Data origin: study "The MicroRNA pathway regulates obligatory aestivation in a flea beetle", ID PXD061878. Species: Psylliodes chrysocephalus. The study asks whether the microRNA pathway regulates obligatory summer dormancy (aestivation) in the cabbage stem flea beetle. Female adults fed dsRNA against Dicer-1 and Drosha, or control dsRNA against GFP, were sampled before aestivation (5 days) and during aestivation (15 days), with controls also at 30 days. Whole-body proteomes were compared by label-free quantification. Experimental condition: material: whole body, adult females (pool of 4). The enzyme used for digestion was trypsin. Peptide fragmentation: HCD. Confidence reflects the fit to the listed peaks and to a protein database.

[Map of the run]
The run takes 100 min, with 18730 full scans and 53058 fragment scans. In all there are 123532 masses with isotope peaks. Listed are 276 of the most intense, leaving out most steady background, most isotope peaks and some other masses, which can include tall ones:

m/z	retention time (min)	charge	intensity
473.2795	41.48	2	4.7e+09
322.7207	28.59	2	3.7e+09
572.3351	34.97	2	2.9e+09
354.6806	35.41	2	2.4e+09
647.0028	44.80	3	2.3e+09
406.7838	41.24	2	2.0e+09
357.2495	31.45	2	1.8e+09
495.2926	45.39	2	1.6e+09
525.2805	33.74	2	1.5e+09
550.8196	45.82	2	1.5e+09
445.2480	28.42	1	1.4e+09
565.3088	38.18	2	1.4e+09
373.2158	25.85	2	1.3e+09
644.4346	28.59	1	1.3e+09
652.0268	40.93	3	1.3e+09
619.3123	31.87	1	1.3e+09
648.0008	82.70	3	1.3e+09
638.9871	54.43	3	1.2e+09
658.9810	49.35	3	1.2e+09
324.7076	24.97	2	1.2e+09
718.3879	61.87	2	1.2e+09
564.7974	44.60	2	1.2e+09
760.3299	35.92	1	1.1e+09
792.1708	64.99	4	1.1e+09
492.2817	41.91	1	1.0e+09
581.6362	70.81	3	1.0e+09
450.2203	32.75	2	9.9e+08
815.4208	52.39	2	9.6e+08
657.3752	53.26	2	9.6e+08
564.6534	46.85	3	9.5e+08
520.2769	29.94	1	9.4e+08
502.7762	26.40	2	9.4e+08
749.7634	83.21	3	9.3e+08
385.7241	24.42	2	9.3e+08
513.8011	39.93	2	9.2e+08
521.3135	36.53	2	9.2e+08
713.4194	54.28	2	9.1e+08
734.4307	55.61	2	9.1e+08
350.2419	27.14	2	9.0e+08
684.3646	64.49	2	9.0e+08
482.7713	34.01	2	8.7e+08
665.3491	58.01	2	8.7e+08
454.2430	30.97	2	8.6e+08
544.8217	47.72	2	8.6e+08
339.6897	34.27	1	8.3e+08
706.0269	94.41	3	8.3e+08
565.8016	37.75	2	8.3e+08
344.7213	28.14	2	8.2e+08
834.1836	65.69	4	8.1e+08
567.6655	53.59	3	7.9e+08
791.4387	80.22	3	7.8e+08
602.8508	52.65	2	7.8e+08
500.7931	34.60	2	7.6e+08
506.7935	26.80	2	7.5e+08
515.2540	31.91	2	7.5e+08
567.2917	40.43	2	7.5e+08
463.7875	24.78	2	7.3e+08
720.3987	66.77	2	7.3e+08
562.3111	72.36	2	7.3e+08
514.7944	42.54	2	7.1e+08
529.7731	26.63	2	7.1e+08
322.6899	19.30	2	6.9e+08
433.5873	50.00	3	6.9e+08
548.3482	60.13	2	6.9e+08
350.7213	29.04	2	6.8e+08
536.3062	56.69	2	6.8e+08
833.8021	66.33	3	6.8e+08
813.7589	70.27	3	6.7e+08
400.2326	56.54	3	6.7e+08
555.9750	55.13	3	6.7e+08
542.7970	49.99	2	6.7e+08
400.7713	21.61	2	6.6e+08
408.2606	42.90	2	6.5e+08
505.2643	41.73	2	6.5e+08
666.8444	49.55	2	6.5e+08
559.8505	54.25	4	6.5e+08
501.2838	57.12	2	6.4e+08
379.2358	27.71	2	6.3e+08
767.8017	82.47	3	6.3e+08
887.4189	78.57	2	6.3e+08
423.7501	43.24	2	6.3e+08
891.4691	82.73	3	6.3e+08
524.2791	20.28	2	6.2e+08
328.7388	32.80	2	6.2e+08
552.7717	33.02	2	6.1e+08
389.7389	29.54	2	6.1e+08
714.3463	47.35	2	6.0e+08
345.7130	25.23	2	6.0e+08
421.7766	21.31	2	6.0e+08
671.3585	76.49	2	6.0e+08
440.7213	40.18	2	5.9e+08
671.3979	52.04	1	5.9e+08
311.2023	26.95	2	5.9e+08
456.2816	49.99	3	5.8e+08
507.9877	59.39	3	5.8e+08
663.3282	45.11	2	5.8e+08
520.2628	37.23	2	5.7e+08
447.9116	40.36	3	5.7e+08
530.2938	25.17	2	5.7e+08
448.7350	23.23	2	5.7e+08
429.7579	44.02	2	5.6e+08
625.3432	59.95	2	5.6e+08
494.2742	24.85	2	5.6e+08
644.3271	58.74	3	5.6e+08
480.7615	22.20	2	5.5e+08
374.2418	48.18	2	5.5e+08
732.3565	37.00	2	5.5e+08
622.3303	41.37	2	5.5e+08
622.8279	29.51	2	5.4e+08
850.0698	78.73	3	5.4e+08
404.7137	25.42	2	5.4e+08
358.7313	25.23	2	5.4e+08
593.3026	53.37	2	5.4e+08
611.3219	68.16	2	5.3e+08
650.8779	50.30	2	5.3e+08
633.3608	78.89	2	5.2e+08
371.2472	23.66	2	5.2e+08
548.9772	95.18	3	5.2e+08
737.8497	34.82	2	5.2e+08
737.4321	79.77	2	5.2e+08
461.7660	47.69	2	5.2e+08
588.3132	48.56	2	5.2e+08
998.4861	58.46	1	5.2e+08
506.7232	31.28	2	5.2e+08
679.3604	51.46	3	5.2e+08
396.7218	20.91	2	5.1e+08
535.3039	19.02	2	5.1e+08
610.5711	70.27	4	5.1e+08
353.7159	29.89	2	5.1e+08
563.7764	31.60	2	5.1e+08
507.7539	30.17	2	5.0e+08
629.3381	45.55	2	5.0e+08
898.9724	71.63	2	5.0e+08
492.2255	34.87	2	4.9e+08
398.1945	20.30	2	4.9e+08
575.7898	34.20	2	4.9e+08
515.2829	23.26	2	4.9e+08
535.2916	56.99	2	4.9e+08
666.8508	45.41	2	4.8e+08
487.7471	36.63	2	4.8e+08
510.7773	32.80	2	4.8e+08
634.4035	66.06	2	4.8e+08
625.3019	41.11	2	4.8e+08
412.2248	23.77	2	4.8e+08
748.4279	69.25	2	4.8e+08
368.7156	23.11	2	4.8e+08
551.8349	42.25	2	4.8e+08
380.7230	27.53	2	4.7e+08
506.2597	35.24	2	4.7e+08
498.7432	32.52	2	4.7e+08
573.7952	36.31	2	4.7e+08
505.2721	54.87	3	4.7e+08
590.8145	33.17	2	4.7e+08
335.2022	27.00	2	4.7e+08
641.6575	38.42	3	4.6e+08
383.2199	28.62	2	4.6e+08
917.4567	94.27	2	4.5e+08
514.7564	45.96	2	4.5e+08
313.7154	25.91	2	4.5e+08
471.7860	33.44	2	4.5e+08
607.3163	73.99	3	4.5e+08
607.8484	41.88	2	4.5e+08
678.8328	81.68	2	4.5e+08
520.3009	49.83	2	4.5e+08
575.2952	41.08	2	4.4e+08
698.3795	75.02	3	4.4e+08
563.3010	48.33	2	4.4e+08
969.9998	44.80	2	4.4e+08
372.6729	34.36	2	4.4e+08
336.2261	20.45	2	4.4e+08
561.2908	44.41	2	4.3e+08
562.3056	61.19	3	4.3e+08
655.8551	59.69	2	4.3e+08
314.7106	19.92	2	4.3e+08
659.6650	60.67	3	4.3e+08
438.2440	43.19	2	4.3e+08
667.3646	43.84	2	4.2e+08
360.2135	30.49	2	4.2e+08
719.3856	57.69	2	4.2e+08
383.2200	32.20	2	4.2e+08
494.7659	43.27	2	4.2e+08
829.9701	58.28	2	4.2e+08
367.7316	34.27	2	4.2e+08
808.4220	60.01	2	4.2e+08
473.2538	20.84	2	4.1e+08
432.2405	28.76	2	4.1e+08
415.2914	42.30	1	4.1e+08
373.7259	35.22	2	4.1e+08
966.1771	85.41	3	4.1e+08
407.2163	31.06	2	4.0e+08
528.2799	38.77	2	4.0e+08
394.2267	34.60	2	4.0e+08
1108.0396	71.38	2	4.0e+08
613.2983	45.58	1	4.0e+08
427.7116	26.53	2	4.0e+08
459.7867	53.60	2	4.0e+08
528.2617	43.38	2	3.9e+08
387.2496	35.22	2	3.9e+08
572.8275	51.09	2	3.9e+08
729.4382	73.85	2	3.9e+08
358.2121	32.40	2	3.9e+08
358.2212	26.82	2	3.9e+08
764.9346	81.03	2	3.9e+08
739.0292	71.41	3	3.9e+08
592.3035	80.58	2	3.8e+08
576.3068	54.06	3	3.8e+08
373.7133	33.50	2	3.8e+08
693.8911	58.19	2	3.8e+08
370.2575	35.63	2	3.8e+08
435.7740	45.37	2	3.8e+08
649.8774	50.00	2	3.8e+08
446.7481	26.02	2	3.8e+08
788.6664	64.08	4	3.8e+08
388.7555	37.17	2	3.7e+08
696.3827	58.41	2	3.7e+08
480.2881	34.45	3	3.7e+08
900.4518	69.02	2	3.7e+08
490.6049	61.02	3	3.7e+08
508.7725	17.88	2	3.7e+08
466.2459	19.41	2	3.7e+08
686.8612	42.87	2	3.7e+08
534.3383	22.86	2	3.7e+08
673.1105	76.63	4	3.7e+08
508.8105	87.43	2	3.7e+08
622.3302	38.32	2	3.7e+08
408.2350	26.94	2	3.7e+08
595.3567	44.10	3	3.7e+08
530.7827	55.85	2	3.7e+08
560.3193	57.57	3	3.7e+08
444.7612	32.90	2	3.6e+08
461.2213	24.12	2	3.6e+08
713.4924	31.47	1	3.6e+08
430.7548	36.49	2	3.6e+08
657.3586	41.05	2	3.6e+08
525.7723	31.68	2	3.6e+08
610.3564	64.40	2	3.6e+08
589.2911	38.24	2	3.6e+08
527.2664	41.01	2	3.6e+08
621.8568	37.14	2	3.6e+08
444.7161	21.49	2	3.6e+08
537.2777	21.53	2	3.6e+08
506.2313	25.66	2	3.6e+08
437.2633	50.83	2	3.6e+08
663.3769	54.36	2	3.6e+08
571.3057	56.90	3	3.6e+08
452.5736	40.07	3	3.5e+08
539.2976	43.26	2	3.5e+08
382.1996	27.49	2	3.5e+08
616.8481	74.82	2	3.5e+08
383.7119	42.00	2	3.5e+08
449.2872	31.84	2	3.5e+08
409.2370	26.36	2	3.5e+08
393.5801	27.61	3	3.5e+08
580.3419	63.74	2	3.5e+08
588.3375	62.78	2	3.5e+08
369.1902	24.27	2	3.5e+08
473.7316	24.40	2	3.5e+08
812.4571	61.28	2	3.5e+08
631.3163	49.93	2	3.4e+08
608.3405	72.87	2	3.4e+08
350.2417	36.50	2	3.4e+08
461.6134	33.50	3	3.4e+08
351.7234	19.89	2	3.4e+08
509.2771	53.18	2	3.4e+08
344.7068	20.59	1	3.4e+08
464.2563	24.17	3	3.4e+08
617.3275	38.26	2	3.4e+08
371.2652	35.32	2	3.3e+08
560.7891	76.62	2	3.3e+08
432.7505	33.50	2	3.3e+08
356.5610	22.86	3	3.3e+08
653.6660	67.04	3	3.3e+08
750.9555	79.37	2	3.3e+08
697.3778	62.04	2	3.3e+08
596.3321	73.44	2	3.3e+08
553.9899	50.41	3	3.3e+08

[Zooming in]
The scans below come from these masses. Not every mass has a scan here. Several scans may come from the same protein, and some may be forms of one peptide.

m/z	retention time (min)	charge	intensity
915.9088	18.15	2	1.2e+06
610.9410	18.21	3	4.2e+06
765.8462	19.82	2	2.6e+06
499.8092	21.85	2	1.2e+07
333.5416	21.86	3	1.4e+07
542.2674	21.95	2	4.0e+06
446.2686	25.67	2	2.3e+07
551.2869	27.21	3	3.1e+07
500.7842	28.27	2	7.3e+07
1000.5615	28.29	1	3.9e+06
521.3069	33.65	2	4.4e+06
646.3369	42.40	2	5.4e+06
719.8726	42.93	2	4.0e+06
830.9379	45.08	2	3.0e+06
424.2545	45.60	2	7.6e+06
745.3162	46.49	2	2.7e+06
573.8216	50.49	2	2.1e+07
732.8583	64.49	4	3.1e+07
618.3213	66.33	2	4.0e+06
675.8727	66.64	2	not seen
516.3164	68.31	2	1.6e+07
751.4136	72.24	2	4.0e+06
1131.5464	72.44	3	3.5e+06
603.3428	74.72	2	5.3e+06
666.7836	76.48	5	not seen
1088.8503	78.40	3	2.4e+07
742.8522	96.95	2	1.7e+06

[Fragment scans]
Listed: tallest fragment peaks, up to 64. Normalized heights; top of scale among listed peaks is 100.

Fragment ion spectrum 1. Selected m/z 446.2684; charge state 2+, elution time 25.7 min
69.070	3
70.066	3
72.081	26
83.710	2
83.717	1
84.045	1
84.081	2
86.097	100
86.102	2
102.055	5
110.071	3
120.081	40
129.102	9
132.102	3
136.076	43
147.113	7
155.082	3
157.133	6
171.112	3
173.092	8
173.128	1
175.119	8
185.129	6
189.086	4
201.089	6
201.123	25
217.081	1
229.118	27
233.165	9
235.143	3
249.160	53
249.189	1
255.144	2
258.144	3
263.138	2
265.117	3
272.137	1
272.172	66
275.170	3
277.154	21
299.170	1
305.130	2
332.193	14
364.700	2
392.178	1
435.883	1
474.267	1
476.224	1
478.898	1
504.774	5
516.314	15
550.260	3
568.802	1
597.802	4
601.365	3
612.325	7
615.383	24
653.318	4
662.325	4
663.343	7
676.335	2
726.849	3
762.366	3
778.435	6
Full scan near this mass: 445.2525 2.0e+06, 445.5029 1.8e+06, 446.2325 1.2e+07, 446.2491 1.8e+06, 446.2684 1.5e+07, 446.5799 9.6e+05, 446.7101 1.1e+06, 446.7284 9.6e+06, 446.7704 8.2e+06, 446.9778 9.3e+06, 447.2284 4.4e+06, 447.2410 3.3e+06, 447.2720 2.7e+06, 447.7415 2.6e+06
Peak identities:
147.113 y1
275.170 y3
332.193 y4
615.383 y7
778.435 y8
277.154 b2
129.102 y1-H2O
258.144 y3-NH3
249.160 a2
171.112 IG internal
299.170 IGGA internal
84.081 imm. K-NH3
86.097 imm. L/I
136.076 imm. Y
Proposed sequence: LYLIGGAGK
Match probability: 0.50
From: Armadillo segment polarity protein (PSYICH_LOCUS15230, A0A9P0D6V0), if the peptide is right

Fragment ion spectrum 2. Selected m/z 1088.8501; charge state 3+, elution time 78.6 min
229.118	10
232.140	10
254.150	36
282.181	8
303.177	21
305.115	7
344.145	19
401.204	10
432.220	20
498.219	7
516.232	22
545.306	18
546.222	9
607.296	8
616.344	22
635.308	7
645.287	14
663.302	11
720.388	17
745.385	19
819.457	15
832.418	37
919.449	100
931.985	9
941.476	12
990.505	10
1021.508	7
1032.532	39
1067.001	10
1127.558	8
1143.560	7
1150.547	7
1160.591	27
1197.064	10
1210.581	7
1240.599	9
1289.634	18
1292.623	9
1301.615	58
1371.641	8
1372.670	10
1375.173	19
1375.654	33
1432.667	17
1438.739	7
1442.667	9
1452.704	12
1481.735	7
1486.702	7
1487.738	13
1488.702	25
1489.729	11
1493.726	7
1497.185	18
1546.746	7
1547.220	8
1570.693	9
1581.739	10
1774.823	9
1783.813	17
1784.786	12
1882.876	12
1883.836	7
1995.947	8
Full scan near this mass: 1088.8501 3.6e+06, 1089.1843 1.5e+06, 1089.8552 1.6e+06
Peak identities:
232.140 y2
303.177 y3
432.220 y4
545.306 y5
616.344 y6
745.385 y7
832.418 y8
919.449 y9
1032.532 y10
1160.591 y11
1289.634 y12
1452.704 y13
1581.739 y14
1783.813 y16
1882.876 y17
1995.947 y18
1067.001 y19^2+
1301.615 y23^2+
1375.173 y24^2+
1432.667 y25^2+
1497.185 y26^2+
1546.746 y27^2+
401.204 b4
516.232 b5
663.302 b6
635.308 b11^2+
1481.735 b13
1143.560 y11-NH3
1292.623 y23-H2O^2+
1488.702 y26-NH3^2+
254.150 b3-H2O
498.219 b5-H2O
645.287 b6-H2O
229.118 VE internal
344.145 VED internal
720.388 PLC(cam)VHL internal
Proposed sequence: ATVEDFPLC(cam)VHLVSDEYEQLSSEALEAGR
Match probability: 0.99
From: Large ribosomal subunit protein uL16 (PSYICH_LOCUS15058, A0A9P0GMD6)

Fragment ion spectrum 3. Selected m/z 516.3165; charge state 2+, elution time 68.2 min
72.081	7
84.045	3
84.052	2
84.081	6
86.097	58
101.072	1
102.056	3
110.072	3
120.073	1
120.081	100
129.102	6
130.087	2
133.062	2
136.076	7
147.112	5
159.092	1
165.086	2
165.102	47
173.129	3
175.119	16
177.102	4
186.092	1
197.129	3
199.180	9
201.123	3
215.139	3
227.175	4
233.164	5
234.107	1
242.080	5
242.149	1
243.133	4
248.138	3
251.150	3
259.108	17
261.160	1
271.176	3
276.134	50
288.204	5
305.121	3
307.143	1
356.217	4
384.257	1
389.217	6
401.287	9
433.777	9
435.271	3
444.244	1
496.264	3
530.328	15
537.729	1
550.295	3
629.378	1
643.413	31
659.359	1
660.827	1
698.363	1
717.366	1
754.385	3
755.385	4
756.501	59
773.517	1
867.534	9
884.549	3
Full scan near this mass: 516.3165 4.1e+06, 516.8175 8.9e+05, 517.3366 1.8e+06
Peak identities:
175.119 y1
288.204 y2
401.287 y3
530.328 y4
643.413 y5
756.501 y6
884.549 y7
276.134 b2
389.217 b3
271.176 y2-NH3
384.257 y3-NH3
867.534 y7-NH3
433.777 y7-H2O^2+
259.108 b2-NH3
248.138 a2
199.180 LL-CO internal
215.139 LE-CO internal
227.175 LL internal
242.149 QL internal
243.133 LE internal
356.217 LLE internal
84.045 imm. E-H2O
86.097 imm. L/I
101.072 imm. Q
102.056 imm. E
120.081 imm. F
Proposed sequence: FQLLELIR
Match probability: 0.99
From: Aminopeptidase N (PSYICH_LOCUS12942, A0A9P0GJL7)

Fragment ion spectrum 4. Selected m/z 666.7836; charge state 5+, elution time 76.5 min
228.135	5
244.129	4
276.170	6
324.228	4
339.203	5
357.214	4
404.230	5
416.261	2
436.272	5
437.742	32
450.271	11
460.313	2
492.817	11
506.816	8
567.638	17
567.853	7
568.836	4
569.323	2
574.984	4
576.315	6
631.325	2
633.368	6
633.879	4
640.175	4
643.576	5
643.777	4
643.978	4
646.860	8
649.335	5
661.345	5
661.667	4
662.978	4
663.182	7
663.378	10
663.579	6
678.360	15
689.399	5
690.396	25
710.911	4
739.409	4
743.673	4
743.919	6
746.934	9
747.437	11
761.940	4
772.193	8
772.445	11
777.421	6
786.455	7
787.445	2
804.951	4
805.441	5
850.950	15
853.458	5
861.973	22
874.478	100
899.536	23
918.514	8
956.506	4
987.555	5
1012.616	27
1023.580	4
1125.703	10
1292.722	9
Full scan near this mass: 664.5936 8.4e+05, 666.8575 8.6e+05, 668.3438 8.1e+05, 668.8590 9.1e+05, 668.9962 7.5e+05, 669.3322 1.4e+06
Peak identities:
460.313 y4
1292.722 y11
646.860 y11^2+
710.911 y12^2+
804.951 y14^2+
861.973 y15^2+
574.984 y15^3+
918.514 y16^2+
244.129 b2
357.214 b3
567.853 b10^2+
633.368 b11^2+
690.396 b12^2+
746.934 b13^2+
853.458 y15-NH3^2+
339.203 b3-H2O
662.978 parent-NH3^5+
324.228 PLL internal
663.182 parent-NH3^5+ isotope
663.378 parent-NH3^5+ 2nd isotope
663.579 parent-NH3^5+ 3rd isotope
747.437 b13^2+ isotope
Proposed sequence: DKLNALRPLLMNIINSTKPLQEHLDISLK picked at isotope +2
Match probability: 0.90
From: THO complex subunit 5 (PSYICH_LOCUS7443, A0A9P0CW74)

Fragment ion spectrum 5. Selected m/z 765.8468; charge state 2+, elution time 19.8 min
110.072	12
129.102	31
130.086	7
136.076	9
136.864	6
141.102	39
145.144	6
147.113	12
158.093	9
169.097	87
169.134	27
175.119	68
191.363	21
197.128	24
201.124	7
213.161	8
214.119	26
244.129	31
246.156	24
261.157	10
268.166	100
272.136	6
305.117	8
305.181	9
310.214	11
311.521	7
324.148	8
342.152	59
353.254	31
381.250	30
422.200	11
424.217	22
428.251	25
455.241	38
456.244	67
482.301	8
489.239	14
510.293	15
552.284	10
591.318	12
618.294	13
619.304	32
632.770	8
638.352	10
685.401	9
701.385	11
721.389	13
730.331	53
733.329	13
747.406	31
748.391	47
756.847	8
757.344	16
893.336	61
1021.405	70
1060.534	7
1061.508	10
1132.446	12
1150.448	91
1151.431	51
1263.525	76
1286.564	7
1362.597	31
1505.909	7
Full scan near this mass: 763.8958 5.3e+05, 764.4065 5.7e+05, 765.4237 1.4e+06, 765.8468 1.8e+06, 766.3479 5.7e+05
Peak identities:
175.119 y1
246.156 y2
489.239 y4
618.294 y5
893.336 y7
1021.405 y8
1150.448 y9
1263.525 y10
1362.597 y11
730.331 y12^2+
169.097 b2
268.166 b3
381.250 b4
510.293 b5
638.352 b6
158.093 y1-NH3
1132.446 y9-H2O
141.102 a2
353.254 a4
482.301 a5
756.847 parent-H2O^2+
757.344 parent-NH3^2+
169.134 PV-CO internal
197.128 PV internal
213.161 VL internal
310.214 PVL internal
Proposed sequence: APVLEQC(cam)DENEAR
Match probability: 0.99
From: Protein sleepless (PSYICH_LOCUS7662, A0A9P0CVE4)

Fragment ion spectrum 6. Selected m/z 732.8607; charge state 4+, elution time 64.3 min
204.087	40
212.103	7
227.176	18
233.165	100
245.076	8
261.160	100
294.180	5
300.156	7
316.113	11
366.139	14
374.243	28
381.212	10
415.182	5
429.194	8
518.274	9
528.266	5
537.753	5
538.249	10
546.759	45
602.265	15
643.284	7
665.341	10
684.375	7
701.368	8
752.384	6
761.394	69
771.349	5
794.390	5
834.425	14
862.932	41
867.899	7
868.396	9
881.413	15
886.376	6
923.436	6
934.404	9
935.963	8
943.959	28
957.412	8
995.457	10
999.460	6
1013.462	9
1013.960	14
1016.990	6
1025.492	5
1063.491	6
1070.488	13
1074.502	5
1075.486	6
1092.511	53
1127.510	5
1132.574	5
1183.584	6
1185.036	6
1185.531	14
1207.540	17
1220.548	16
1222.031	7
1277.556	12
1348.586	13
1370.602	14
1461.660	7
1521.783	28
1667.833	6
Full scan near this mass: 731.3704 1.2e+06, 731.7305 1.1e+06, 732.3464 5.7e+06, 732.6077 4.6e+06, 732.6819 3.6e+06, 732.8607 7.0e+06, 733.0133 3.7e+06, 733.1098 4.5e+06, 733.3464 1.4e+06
Peak identities: none
Proposed sequence: unknown

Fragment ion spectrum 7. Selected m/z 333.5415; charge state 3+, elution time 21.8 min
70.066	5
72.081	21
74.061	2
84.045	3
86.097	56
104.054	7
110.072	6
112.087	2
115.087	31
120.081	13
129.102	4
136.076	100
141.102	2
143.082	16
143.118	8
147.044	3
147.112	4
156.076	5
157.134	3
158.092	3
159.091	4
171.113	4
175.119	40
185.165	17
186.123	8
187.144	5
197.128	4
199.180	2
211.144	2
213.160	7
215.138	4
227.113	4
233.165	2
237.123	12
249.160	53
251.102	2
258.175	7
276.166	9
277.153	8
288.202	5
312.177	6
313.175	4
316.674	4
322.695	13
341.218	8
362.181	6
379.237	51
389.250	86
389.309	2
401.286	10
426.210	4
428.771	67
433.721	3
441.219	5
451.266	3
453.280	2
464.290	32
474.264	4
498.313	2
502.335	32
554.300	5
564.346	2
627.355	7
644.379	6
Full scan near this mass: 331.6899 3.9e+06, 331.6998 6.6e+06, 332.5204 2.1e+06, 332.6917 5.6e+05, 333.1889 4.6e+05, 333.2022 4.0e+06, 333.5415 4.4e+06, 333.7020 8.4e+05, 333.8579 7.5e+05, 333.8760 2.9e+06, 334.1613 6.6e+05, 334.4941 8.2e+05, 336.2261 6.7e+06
Peak identities:
175.119 y1
258.175 y4^2+
644.379 y5
322.695 y5^2+
379.237 y6^2+
428.771 y7^2+
464.290 y8^2+
143.082 b2
158.092 y1-NH3
498.313 y4-NH3
627.355 y5-NH3
115.087 a2
143.118 AV-CO internal
171.113 AV internal
185.165 VI-CO internal
213.160 VI internal
72.081 imm. V
84.045 imm. E-H2O
86.097 imm. L/I
112.087 imm. R-NH3
Proposed sequence: AAVIEALRR
Match probability: 0.99
From: Large ribosomal subunit protein uL16 (PSYICH_LOCUS15058, A0A9P0GMD6)

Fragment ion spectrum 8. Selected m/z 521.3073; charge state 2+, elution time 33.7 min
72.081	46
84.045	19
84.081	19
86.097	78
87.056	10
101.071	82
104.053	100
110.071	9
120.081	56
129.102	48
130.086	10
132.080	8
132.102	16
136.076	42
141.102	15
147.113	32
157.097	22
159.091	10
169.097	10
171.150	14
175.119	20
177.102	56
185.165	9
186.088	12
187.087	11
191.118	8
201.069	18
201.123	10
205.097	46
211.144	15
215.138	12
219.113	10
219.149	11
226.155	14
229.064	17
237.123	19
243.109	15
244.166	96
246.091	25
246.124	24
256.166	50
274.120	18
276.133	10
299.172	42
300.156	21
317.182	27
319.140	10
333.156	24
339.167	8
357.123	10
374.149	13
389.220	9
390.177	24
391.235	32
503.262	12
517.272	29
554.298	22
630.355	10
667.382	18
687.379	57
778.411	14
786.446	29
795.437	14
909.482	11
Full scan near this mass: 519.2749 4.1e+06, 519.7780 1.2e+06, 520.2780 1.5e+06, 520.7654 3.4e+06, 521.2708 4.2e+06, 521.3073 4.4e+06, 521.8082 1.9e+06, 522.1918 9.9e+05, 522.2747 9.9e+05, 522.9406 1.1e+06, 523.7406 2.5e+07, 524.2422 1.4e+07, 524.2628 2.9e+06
Peak identities:
175.119 y1
517.272 y5
630.355 y6
687.379 y7
786.446 y8
157.097 b2
256.166 b3
129.102 a2
72.081 imm. V
84.045 imm. E-H2O
86.097 imm. L/I
Proposed sequence: GVVVGLGVEGR
Match probability: 0.99
From: Sushi domain-containing protein (PSYICH_LOCUS945, A0A9P0CDB1)

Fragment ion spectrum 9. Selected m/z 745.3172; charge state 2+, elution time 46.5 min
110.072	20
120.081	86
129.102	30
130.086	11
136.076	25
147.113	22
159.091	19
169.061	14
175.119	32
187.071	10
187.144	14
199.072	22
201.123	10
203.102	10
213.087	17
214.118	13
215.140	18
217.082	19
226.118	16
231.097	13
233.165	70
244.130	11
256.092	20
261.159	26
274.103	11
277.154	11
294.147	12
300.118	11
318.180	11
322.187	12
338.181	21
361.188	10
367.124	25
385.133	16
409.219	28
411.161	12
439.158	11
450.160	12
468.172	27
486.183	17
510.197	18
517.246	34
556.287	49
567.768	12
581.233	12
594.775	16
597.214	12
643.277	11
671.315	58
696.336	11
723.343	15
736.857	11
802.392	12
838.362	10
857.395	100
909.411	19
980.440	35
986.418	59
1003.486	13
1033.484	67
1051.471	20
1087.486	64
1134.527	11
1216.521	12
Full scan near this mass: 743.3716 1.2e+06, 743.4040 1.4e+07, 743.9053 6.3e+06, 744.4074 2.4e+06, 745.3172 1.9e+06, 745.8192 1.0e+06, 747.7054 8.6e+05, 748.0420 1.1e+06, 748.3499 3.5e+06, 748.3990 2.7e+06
Peak identities:
175.119 y1
338.181 y2
409.219 y3
556.287 y4
671.315 y5
857.395 y6
1087.486 y8
1216.521 y9
187.071 b2
274.103 b3
643.277 y10-H2O^2+
169.061 b2-H2O
256.092 b3-H2O
385.133 b4-H2O
486.183 b5-H2O
199.072 SE-H2O internal
203.102 ET-CO internal
213.087 ET-H2O internal
217.082 SE internal
231.097 ET internal
120.081 imm. F
136.076 imm. Y
159.091 imm. W
Proposed sequence: EGSETEWDFAYR
Match probability: 0.99
From: Aminopeptidase N (PSYICH_LOCUS12942, A0A9P0GJL7)

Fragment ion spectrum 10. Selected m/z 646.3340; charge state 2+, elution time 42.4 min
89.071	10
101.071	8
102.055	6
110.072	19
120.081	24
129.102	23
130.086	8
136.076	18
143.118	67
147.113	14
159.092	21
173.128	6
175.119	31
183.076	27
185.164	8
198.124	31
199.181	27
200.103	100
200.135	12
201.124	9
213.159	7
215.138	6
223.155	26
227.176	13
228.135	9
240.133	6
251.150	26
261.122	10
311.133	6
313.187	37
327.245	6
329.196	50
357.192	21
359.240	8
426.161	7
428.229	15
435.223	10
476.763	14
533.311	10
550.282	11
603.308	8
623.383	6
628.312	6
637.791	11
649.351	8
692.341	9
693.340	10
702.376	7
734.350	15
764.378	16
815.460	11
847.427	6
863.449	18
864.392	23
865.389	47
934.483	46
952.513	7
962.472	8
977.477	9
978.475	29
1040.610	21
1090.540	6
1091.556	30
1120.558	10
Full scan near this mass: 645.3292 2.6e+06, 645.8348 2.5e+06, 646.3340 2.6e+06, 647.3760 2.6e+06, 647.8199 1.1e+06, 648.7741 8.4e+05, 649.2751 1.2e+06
Peak identities:
175.119 y1
359.240 y3
692.341 y6
864.392 y8
977.477 y9
200.103 b2
313.187 b3
183.076 b2-NH3
101.071 imm. Q
693.340 y6 isotope
865.389 y8 isotope
978.475 y9 isotope
Proposed sequence: AQLIGDSMDLAR picked at isotope +2
Match probability: 0.99
From: Aminopeptidase N (PSYICH_LOCUS12942, A0A9P0GJL7)

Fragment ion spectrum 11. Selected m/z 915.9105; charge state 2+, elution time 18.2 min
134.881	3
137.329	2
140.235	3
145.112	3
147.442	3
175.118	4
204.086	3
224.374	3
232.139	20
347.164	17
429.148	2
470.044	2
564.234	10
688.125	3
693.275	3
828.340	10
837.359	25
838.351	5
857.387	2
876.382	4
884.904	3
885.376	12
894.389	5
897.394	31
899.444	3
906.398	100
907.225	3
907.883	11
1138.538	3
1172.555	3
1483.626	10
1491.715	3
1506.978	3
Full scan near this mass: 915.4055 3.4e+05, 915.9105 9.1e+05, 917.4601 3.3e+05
Peak identities:
175.118 y1
232.139 y2
347.164 y3
564.234 b4
693.275 b5
1483.626 b11
828.340 b13^2+
906.398 parent-H2O^2+
Proposed sequence: YERDEYENLRDDGR picked at isotope +1
Match probability: 0.80
From: Large ribosomal subunit protein uL16 (PSYICH_LOCUS15058, A0A9P0GMD6), if the peptide is right

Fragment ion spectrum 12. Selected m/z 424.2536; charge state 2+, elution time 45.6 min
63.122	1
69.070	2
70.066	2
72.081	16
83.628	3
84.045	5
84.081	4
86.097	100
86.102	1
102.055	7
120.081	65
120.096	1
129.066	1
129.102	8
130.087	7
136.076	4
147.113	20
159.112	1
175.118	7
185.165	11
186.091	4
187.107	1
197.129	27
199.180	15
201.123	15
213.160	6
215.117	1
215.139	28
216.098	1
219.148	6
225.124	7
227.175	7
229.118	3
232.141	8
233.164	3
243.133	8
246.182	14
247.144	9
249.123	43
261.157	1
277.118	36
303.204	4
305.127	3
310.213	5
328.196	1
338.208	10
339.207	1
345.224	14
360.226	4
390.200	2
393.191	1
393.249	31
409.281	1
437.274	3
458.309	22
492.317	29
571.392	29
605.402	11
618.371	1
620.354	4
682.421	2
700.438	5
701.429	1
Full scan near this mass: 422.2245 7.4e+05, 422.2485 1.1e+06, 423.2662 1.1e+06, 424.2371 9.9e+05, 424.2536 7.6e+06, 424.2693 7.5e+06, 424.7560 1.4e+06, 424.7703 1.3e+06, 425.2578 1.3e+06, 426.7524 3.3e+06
Peak identities:
175.118 y1
232.141 y2
345.224 y3
458.309 y4
571.392 y5
700.438 y6
277.118 b2
390.200 b3
215.117 y2-NH3
328.196 y3-NH3
682.421 y6-H2O
249.123 a2
199.180 II-CO internal
215.139 EI-CO internal
225.124 EI-H2O internal
227.175 II internal
243.133 EI internal
84.045 imm. E-H2O
86.097 imm. L/I
102.055 imm. E
120.081 imm. F
Proposed sequence: FEIILGR
Match probability: 0.99
From: Aminopeptidase N (PSYICH_LOCUS12942, A0A9P0GJL7)

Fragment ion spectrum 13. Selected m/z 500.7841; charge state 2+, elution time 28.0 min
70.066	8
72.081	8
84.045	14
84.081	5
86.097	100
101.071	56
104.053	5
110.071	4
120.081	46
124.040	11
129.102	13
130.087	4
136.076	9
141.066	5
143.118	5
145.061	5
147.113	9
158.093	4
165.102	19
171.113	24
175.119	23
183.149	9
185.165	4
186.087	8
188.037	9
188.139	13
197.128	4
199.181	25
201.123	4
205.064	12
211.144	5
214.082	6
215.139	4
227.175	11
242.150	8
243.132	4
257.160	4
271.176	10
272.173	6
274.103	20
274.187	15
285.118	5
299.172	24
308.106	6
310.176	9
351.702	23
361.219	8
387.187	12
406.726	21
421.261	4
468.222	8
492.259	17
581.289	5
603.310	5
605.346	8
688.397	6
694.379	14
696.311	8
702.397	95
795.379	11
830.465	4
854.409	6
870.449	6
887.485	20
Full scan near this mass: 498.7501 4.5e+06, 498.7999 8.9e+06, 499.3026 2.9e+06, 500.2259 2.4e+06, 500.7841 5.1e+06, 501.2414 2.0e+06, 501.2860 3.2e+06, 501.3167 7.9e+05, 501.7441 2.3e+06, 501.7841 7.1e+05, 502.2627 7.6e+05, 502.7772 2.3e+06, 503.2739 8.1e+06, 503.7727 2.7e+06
Peak identities:
175.119 y1
274.187 y2
361.219 y3
492.259 y4
605.346 y5
702.397 y6
351.702 y6^2+
887.485 y8
171.113 b2
299.172 b3
158.093 y1-NH3
257.160 y2-NH3
406.726 y7-H2O^2+
870.449 y8-NH3
143.118 a2
271.176 a3
183.149 PI-CO internal
186.087 GQ internal
211.144 PI internal
70.066 imm. P
72.081 imm. V
84.045 imm. Q-NH3
86.097 imm. L/I
101.071 imm. Q
104.053 imm. M
Proposed sequence: IGQPIMSVR
Match probability: 0.99
From: Large ribosomal subunit protein uL16 (PSYICH_LOCUS15058, A0A9P0GMD6)

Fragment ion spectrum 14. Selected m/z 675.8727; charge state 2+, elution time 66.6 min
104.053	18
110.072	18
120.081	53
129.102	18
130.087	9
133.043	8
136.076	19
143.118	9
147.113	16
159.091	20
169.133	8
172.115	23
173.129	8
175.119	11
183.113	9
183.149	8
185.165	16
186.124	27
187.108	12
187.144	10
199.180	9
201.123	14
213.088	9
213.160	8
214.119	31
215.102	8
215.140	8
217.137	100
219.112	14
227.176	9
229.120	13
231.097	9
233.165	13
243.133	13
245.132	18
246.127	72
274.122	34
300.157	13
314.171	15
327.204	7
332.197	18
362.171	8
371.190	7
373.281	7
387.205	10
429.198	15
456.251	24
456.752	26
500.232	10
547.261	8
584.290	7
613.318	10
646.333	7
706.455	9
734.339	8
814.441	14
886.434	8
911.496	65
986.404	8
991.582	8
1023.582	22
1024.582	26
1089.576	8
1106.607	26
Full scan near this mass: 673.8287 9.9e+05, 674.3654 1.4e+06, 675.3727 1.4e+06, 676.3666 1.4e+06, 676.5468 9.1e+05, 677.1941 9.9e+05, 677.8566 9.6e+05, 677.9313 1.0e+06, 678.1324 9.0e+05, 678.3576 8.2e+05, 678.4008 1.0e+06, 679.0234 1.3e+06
Peak identities:
147.113 y1
373.281 y3
706.455 y6
991.582 y9
1106.607 y10
245.132 b2
129.102 y1-H2O
130.087 y1-NH3
1089.576 y10-NH3
217.137 a2
104.053 imm. M
136.076 imm. Y
Proposed sequence: MIDDGLAYVIIK
Match probability: 0.90
From: Armadillo segment polarity protein (PSYICH_LOCUS15230, A0A9P0D6V0)

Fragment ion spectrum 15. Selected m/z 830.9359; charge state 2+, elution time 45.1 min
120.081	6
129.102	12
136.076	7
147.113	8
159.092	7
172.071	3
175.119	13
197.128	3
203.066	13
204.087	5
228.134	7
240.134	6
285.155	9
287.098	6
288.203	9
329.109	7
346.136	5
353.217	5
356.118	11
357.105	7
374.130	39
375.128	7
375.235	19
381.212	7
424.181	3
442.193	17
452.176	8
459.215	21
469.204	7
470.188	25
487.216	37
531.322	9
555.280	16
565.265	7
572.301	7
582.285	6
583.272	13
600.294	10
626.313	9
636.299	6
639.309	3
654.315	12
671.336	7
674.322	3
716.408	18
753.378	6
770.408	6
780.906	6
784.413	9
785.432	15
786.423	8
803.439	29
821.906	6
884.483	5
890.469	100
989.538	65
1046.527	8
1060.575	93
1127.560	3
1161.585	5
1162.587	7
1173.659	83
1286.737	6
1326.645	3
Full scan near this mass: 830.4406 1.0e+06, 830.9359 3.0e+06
Peak identities:
175.119 y1
288.203 y2
375.235 y3
531.322 y5
716.408 y7
803.439 y8
890.469 y9
989.538 y10
1060.575 y11
1173.659 y12
1286.737 y13
203.066 b2
374.130 b4
487.216 b5
600.294 b6
671.336 b7
770.408 b8
785.432 y8-H2O
356.118 b4-H2O
357.105 b4-NH3
469.204 b5-H2O
470.188 b5-NH3
582.285 b6-H2O
583.272 b6-NH3
654.315 b7-NH3
753.378 b8-NH3
346.136 a4
572.301 a6
172.071 GN internal
228.134 NI internal
285.155 GNI internal
287.098 DGN internal
Proposed sequence: SDGNILAVSSGQGVSIR picked at isotope +1
Match probability: 0.99
From: Sushi domain-containing protein (PSYICH_LOCUS945, A0A9P0CDB1)

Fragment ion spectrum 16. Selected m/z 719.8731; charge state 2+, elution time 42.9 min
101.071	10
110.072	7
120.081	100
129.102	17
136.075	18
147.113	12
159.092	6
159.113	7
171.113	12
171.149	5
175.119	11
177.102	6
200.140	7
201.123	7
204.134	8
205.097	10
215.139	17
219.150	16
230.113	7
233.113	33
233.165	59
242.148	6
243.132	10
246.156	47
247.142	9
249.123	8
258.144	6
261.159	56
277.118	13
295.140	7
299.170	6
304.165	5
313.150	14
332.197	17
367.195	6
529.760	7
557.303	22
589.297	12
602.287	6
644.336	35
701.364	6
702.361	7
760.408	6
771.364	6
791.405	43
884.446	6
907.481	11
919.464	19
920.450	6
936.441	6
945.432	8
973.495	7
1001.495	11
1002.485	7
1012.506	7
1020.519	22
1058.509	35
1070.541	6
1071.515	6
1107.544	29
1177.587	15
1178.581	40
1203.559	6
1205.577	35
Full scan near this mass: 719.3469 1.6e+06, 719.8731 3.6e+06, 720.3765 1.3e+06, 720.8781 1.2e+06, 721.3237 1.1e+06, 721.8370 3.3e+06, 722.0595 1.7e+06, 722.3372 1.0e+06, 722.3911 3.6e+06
Peak identities:
175.119 y1
246.156 y2
557.303 y5
644.336 y6
791.405 y7
919.464 y8
1020.519 y9
1107.544 y10
1178.581 y11
261.159 b2
332.197 b3
233.165 a2
230.113 TQ internal
101.071 imm. Q
120.081 imm. F
Proposed sequence: IFASTQFSPVDAR
Match probability: 0.99
From: Aminopeptidase N (PSYICH_LOCUS12942, A0A9P0GJL7)

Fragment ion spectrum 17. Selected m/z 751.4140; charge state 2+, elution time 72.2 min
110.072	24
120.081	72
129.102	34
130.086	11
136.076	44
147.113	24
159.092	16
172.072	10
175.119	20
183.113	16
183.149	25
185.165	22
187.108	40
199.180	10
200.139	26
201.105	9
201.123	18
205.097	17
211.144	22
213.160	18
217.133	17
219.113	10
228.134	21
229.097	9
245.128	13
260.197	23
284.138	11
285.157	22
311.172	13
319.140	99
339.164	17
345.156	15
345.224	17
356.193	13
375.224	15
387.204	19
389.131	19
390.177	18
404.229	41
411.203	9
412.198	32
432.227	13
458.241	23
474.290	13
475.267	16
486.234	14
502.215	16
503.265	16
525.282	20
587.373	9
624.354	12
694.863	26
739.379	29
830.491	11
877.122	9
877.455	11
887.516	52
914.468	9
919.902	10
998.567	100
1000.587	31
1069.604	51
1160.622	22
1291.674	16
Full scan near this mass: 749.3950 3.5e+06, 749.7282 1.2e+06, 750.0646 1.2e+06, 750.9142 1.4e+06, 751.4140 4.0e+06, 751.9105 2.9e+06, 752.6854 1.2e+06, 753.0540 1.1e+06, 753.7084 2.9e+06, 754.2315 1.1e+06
Peak identities:
147.113 y1
260.197 y2
375.224 y3
474.290 y4
587.373 y5
998.567 y8
1069.604 y9
205.097 b2
319.140 b3
432.227 b4
503.265 b5
129.102 y1-H2O
130.086 y1-NH3
486.234 b5-NH3
404.229 a4
475.267 a5
285.157 GNI internal
356.193 GNIA internal
412.198 PWQ internal
525.282 PWQL internal
624.354 PWQLV internal
739.379 PWQLVD internal
120.081 imm. F
159.092 imm. W
Proposed sequence: FGNIAPWQLVDIK picked at isotope +1
Match probability: 0.99
From: Armadillo segment polarity protein (PSYICH_LOCUS15230, A0A9P0D6V0)

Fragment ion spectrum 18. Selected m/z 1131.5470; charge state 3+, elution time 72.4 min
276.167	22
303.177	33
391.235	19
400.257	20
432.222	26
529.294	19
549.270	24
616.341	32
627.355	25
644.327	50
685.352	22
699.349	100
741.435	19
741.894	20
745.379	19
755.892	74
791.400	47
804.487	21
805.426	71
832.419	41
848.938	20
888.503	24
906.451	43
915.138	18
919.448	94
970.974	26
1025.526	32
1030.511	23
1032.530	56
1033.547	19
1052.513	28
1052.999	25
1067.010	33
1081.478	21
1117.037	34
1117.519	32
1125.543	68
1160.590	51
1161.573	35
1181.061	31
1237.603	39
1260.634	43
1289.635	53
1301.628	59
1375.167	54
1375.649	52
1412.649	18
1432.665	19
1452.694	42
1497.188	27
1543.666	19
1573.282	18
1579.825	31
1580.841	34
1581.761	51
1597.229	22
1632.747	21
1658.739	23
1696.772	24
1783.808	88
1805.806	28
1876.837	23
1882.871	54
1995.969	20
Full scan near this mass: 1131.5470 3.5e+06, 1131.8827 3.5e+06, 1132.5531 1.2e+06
Relative to scan 2, the neutral mass is about 128.09 Da heavier. Recurring here: scan 2's y16, y17, y18, y19^2+, y23^2+, y24^2+, y25^2+ and y26^2+. Moved by the same mass, divided by the ion's charge: scan 2's b4 to 529.294 (b5 here), b5 to 644.327 (b6 here), b6 to 791.400 (b7 here), b11^2+ to 699.349 (b12^2+ here).
Peak identities:
303.177 y3
432.222 y4
616.341 y6
745.379 y7
832.419 y8
919.448 y9
1032.530 y10
1160.590 y11
1289.635 y12
1452.694 y13
1581.761 y14
1696.772 y15
1783.808 y16
1882.871 y17
1995.969 y18
1067.010 y19^2+
1301.628 y23^2+
1375.167 y24^2+
1432.665 y25^2+
1497.188 y26^2+
1597.229 y28^2+
1632.747 y29^2+
400.257 b4
529.294 b5
644.327 b6
791.400 b7
1161.573 b10
1260.634 b11
699.349 b12^2+
755.892 b13^2+
805.426 b14^2+
848.938 b15^2+
906.451 b16^2+
970.974 b17^2+
1052.513 b18^2+
1117.037 b19^2+
1181.061 b20^2+
1237.603 b21^2+
1125.543 parent-H2O^3+
Proposed sequence: KATVEDFPLC(cam)VHLVSDEYEQLSSEALEAGR
Match probability: 0.99
From: Large ribosomal subunit protein uL16 (PSYICH_LOCUS15058, A0A9P0GMD6)

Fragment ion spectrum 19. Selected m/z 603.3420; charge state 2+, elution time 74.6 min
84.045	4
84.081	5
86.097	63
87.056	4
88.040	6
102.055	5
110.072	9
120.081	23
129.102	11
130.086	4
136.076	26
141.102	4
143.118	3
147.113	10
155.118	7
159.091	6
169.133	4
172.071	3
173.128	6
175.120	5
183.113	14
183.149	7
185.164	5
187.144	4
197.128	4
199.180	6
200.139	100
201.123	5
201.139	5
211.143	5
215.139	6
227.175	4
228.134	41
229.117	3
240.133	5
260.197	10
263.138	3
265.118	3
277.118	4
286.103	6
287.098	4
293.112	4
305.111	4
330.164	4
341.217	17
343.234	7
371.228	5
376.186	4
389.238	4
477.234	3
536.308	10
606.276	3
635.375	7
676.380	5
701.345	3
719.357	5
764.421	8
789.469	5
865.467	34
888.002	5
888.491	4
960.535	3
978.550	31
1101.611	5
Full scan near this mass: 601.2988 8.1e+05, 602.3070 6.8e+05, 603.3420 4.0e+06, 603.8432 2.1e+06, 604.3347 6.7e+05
Peak identities:
147.113 y1
260.197 y2
389.238 y3
536.308 y4
635.375 y5
764.421 y6
865.467 y7
978.550 y8
228.134 b2
341.217 b3
129.102 y1-H2O
130.086 y1-NH3
371.228 y3-H2O
960.535 y8-H2O
87.056 a1
200.139 a2
187.144 LT-CO internal
197.128 LT-H2O internal
199.180 LL-CO internal
201.123 EV-CO internal
215.139 LT internal
227.175 LL internal
229.117 EV internal
277.118 FE internal
330.164 TEV internal
376.186 EVF internal
477.234 TEVF internal
84.045 imm. E-H2O
84.081 imm. K-NH3
86.097 imm. L/I
102.055 imm. E
120.081 imm. F
Proposed sequence: NLLTEVFELK
Match probability: 0.99
From: THO complex subunit 5 (PSYICH_LOCUS7443, A0A9P0CW74)

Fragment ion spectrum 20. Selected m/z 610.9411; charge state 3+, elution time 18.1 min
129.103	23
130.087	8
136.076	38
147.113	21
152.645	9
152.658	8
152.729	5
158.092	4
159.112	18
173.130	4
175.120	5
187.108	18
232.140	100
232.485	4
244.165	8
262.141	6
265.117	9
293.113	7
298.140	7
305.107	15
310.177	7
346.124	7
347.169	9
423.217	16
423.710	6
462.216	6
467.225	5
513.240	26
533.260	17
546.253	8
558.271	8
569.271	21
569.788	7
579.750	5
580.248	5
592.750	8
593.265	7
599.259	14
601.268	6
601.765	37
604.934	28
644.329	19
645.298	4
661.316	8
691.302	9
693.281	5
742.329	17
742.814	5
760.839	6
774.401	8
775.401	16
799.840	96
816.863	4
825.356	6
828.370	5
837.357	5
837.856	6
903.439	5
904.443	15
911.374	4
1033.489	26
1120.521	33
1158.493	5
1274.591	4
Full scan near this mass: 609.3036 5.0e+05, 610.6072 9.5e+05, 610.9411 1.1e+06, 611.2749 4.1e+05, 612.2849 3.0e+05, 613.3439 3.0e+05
Peak identities:
175.120 y1
232.140 y2
347.169 y3
423.217 y7^2+
569.271 y9^2+
691.302 y11^2+
513.240 y12^3+
293.113 b2
693.281 b5
742.329 b11^2+
799.840 b12^2+
158.092 y1-NH3
601.268 y5-NH3
1120.521 y9-NH3
760.839 y12-NH3^2+
825.356 y13-NH3^2+
265.117 a2
604.934 parent-NH3^3+
136.076 imm. Y
Proposed sequence: YERDEYENLRDDGR picked at isotope +1
Match probability: 0.99
From: Large ribosomal subunit protein uL16 (PSYICH_LOCUS15058, A0A9P0GMD6)

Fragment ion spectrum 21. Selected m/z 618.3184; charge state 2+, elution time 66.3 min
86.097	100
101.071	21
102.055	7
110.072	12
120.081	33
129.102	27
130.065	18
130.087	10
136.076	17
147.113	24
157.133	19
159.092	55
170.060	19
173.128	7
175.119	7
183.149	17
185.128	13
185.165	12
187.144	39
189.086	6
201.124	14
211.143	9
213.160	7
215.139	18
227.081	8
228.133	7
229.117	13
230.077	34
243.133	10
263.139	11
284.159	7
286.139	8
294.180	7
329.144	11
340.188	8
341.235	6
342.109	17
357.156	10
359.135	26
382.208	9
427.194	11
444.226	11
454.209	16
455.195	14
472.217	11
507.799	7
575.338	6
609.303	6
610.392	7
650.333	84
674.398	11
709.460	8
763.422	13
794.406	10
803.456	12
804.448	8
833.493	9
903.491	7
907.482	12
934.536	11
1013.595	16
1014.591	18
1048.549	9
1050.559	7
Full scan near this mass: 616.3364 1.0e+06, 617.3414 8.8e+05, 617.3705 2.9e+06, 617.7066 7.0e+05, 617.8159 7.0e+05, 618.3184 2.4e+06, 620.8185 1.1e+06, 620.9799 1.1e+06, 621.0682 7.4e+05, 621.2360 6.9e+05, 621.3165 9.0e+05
Peak identities:
147.113 y1
294.180 y2
454.209 y3
650.333 y5
763.422 y6
382.208 y6^2+
1048.549 y9
359.135 b3
472.217 b4
129.102 y1-H2O
130.087 y1-NH3
444.226 a4
609.303 parent-NH3^2+
286.139 GDL internal
357.156 PVC(cam) internal
86.097 imm. L/I
120.081 imm. F
159.092 imm. W
Proposed sequence: WGDLIPVC(cam)FK picked at isotope +1
Match probability: 0.90

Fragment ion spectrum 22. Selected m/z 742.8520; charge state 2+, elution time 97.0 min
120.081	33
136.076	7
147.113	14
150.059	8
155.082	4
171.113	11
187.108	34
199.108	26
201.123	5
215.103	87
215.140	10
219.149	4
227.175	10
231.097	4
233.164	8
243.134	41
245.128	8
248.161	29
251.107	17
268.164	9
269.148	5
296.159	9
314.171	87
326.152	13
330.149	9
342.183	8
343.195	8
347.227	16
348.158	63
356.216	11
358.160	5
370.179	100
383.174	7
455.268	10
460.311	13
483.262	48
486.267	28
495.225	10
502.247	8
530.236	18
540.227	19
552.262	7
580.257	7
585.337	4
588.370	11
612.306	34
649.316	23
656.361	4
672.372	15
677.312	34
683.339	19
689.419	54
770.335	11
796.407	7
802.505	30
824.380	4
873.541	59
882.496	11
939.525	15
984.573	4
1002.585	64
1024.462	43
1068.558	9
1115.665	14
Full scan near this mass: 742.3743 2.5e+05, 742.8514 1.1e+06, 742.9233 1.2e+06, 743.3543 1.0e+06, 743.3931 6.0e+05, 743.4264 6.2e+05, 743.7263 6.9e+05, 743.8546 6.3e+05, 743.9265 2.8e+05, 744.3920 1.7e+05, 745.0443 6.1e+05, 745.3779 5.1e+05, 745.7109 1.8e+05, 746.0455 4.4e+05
Peak identities:
150.059 y1
251.107 y2
348.158 y3
495.225 y4
1024.462 y9
215.103 b2
314.171 b3
330.149 y3-H2O
296.159 b3-H2O
187.108 a2
326.152 PPM internal
342.183 FPP internal
383.174 PPMG internal
580.257 PMGFF internal
677.312 PPMGFF internal
120.081 imm. F
Proposed sequence: DVVFPPMGFFPTM
Match probability: 0.99
From: Uncharacterized protein (PSYICH_LOCUS10273, A0A9P0GI97)

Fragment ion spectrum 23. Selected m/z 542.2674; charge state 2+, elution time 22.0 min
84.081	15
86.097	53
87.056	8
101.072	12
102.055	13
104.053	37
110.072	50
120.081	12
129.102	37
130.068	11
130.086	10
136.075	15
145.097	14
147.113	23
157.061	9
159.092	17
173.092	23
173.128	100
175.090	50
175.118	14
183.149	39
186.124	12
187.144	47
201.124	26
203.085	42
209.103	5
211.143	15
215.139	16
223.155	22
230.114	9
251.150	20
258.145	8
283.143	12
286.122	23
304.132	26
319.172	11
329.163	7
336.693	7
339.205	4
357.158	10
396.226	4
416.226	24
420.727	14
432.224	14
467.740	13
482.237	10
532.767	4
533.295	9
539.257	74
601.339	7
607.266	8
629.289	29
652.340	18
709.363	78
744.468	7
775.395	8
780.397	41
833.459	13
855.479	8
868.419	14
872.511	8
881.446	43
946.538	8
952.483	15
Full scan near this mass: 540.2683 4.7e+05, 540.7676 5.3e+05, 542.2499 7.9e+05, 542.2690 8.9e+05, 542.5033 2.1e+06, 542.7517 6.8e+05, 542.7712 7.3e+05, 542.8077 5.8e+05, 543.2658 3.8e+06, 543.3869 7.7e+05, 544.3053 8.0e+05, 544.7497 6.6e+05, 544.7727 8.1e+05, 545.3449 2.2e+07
Peak identities: none
Proposed sequence: no reliable match

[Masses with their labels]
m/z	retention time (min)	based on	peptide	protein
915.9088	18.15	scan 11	YERDEYENLRDDGR picked at isotope +1 (uncertain)	Large ribosomal subunit protein uL16 (A0A9P0GMD6), if the peptide is right
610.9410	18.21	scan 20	YERDEYENLRDDGR picked at isotope +1	Large ribosomal subunit protein uL16 (A0A9P0GMD6)
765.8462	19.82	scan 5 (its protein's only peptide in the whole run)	APVLEQC(cam)DENEAR	Protein sleepless (A0A9P0CVE4) (rests on one peptide)
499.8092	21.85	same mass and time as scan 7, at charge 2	AAVIEALRR	Large ribosomal subunit protein uL16 (A0A9P0GMD6)
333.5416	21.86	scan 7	AAVIEALRR	Large ribosomal subunit protein uL16 (A0A9P0GMD6)
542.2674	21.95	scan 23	no label	-
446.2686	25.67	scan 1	LYLIGGAGK (uncertain)	Armadillo segment polarity protein (A0A9P0D6V0), if the peptide is right
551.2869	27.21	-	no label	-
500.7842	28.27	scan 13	IGQPIMSVR	Large ribosomal subunit protein uL16 (A0A9P0GMD6)
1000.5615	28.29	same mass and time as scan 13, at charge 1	IGQPIMSVR	Large ribosomal subunit protein uL16 (A0A9P0GMD6)
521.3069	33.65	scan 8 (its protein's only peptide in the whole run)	GVVVGLGVEGR	Sushi domain-containing protein (A0A9P0CDB1) (rests on one peptide)
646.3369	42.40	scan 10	AQLIGDSMDLAR picked at isotope +2	Aminopeptidase N (A0A9P0GJL7)
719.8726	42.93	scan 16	IFASTQFSPVDAR	Aminopeptidase N (A0A9P0GJL7)
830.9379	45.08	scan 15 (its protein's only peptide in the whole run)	SDGNILAVSSGQGVSIR picked at isotope +1	Sushi domain-containing protein (A0A9P0CDB1) (rests on one peptide)
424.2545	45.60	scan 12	FEIILGR	Aminopeptidase N (A0A9P0GJL7)
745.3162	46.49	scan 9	EGSETEWDFAYR	Aminopeptidase N (A0A9P0GJL7)
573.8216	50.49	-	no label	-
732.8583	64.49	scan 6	no label	-
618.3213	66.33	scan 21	WGDLIPVC(cam)FK picked at isotope +1	-
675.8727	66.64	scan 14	MIDDGLAYVIIK	Armadillo segment polarity protein (A0A9P0D6V0)
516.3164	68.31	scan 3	FQLLELIR	Aminopeptidase N (A0A9P0GJL7)
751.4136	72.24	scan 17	FGNIAPWQLVDIK picked at isotope +1	Armadillo segment polarity protein (A0A9P0D6V0)
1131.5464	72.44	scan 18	KATVEDFPLC(cam)VHLVSDEYEQLSSEALEAGR	Large ribosomal subunit protein uL16 (A0A9P0GMD6)
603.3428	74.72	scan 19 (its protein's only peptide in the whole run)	NLLTEVFELK	THO complex subunit 5 (A0A9P0CW74) (rests on one peptide)
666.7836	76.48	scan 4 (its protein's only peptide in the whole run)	DKLNALRPLLMNIINSTKPLQEHLDISLK picked at isotope +2	THO complex subunit 5 (A0A9P0CW74) (rests on one peptide)
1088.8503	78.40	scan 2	ATVEDFPLC(cam)VHLVSDEYEQLSSEALEAGR	Large ribosomal subunit protein uL16 (A0A9P0GMD6)
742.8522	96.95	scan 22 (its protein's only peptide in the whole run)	DVVFPPMGFFPTM	Uncharacterized protein (A0A9P0GI97) (rests on one peptide)

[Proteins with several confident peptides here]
- Scans 2, 7, 13, 18 and 20: 5 peptides of Large ribosomal subunit protein uL16 (PSYICH_LOCUS15058, A0A9P0GMD6). These scans cover residues 40-69, 131-139, 146-154 and 176-189 of its 219 residues. Scan 11 may belong here too.
- Scans 3, 9, 10, 12 and 16: 5 peptides of Aminopeptidase N (PSYICH_LOCUS12942, A0A9P0GJL7). These scans cover residues 244-256, 271-277, 714-725, 855-866 and 964-971 of its 1042 residues.
- Scans 4 and 19: 2 peptides of THO complex subunit 5 (PSYICH_LOCUS7443, A0A9P0CW74). These scans cover residues 60-69 and 223-251 of its 677 residues.
- Scans 8 and 15: 2 peptides of Sushi domain-containing protein (PSYICH_LOCUS945, A0A9P0CDB1). These scans cover residues 199-209 and 232-248 of its 592 residues.
- Scans 14 and 17: 2 peptides of Armadillo segment polarity protein (PSYICH_LOCUS15230, A0A9P0D6V0). These scans cover residues 442-454 and 474-485 of its 1778 residues. Scan 1 may belong here too.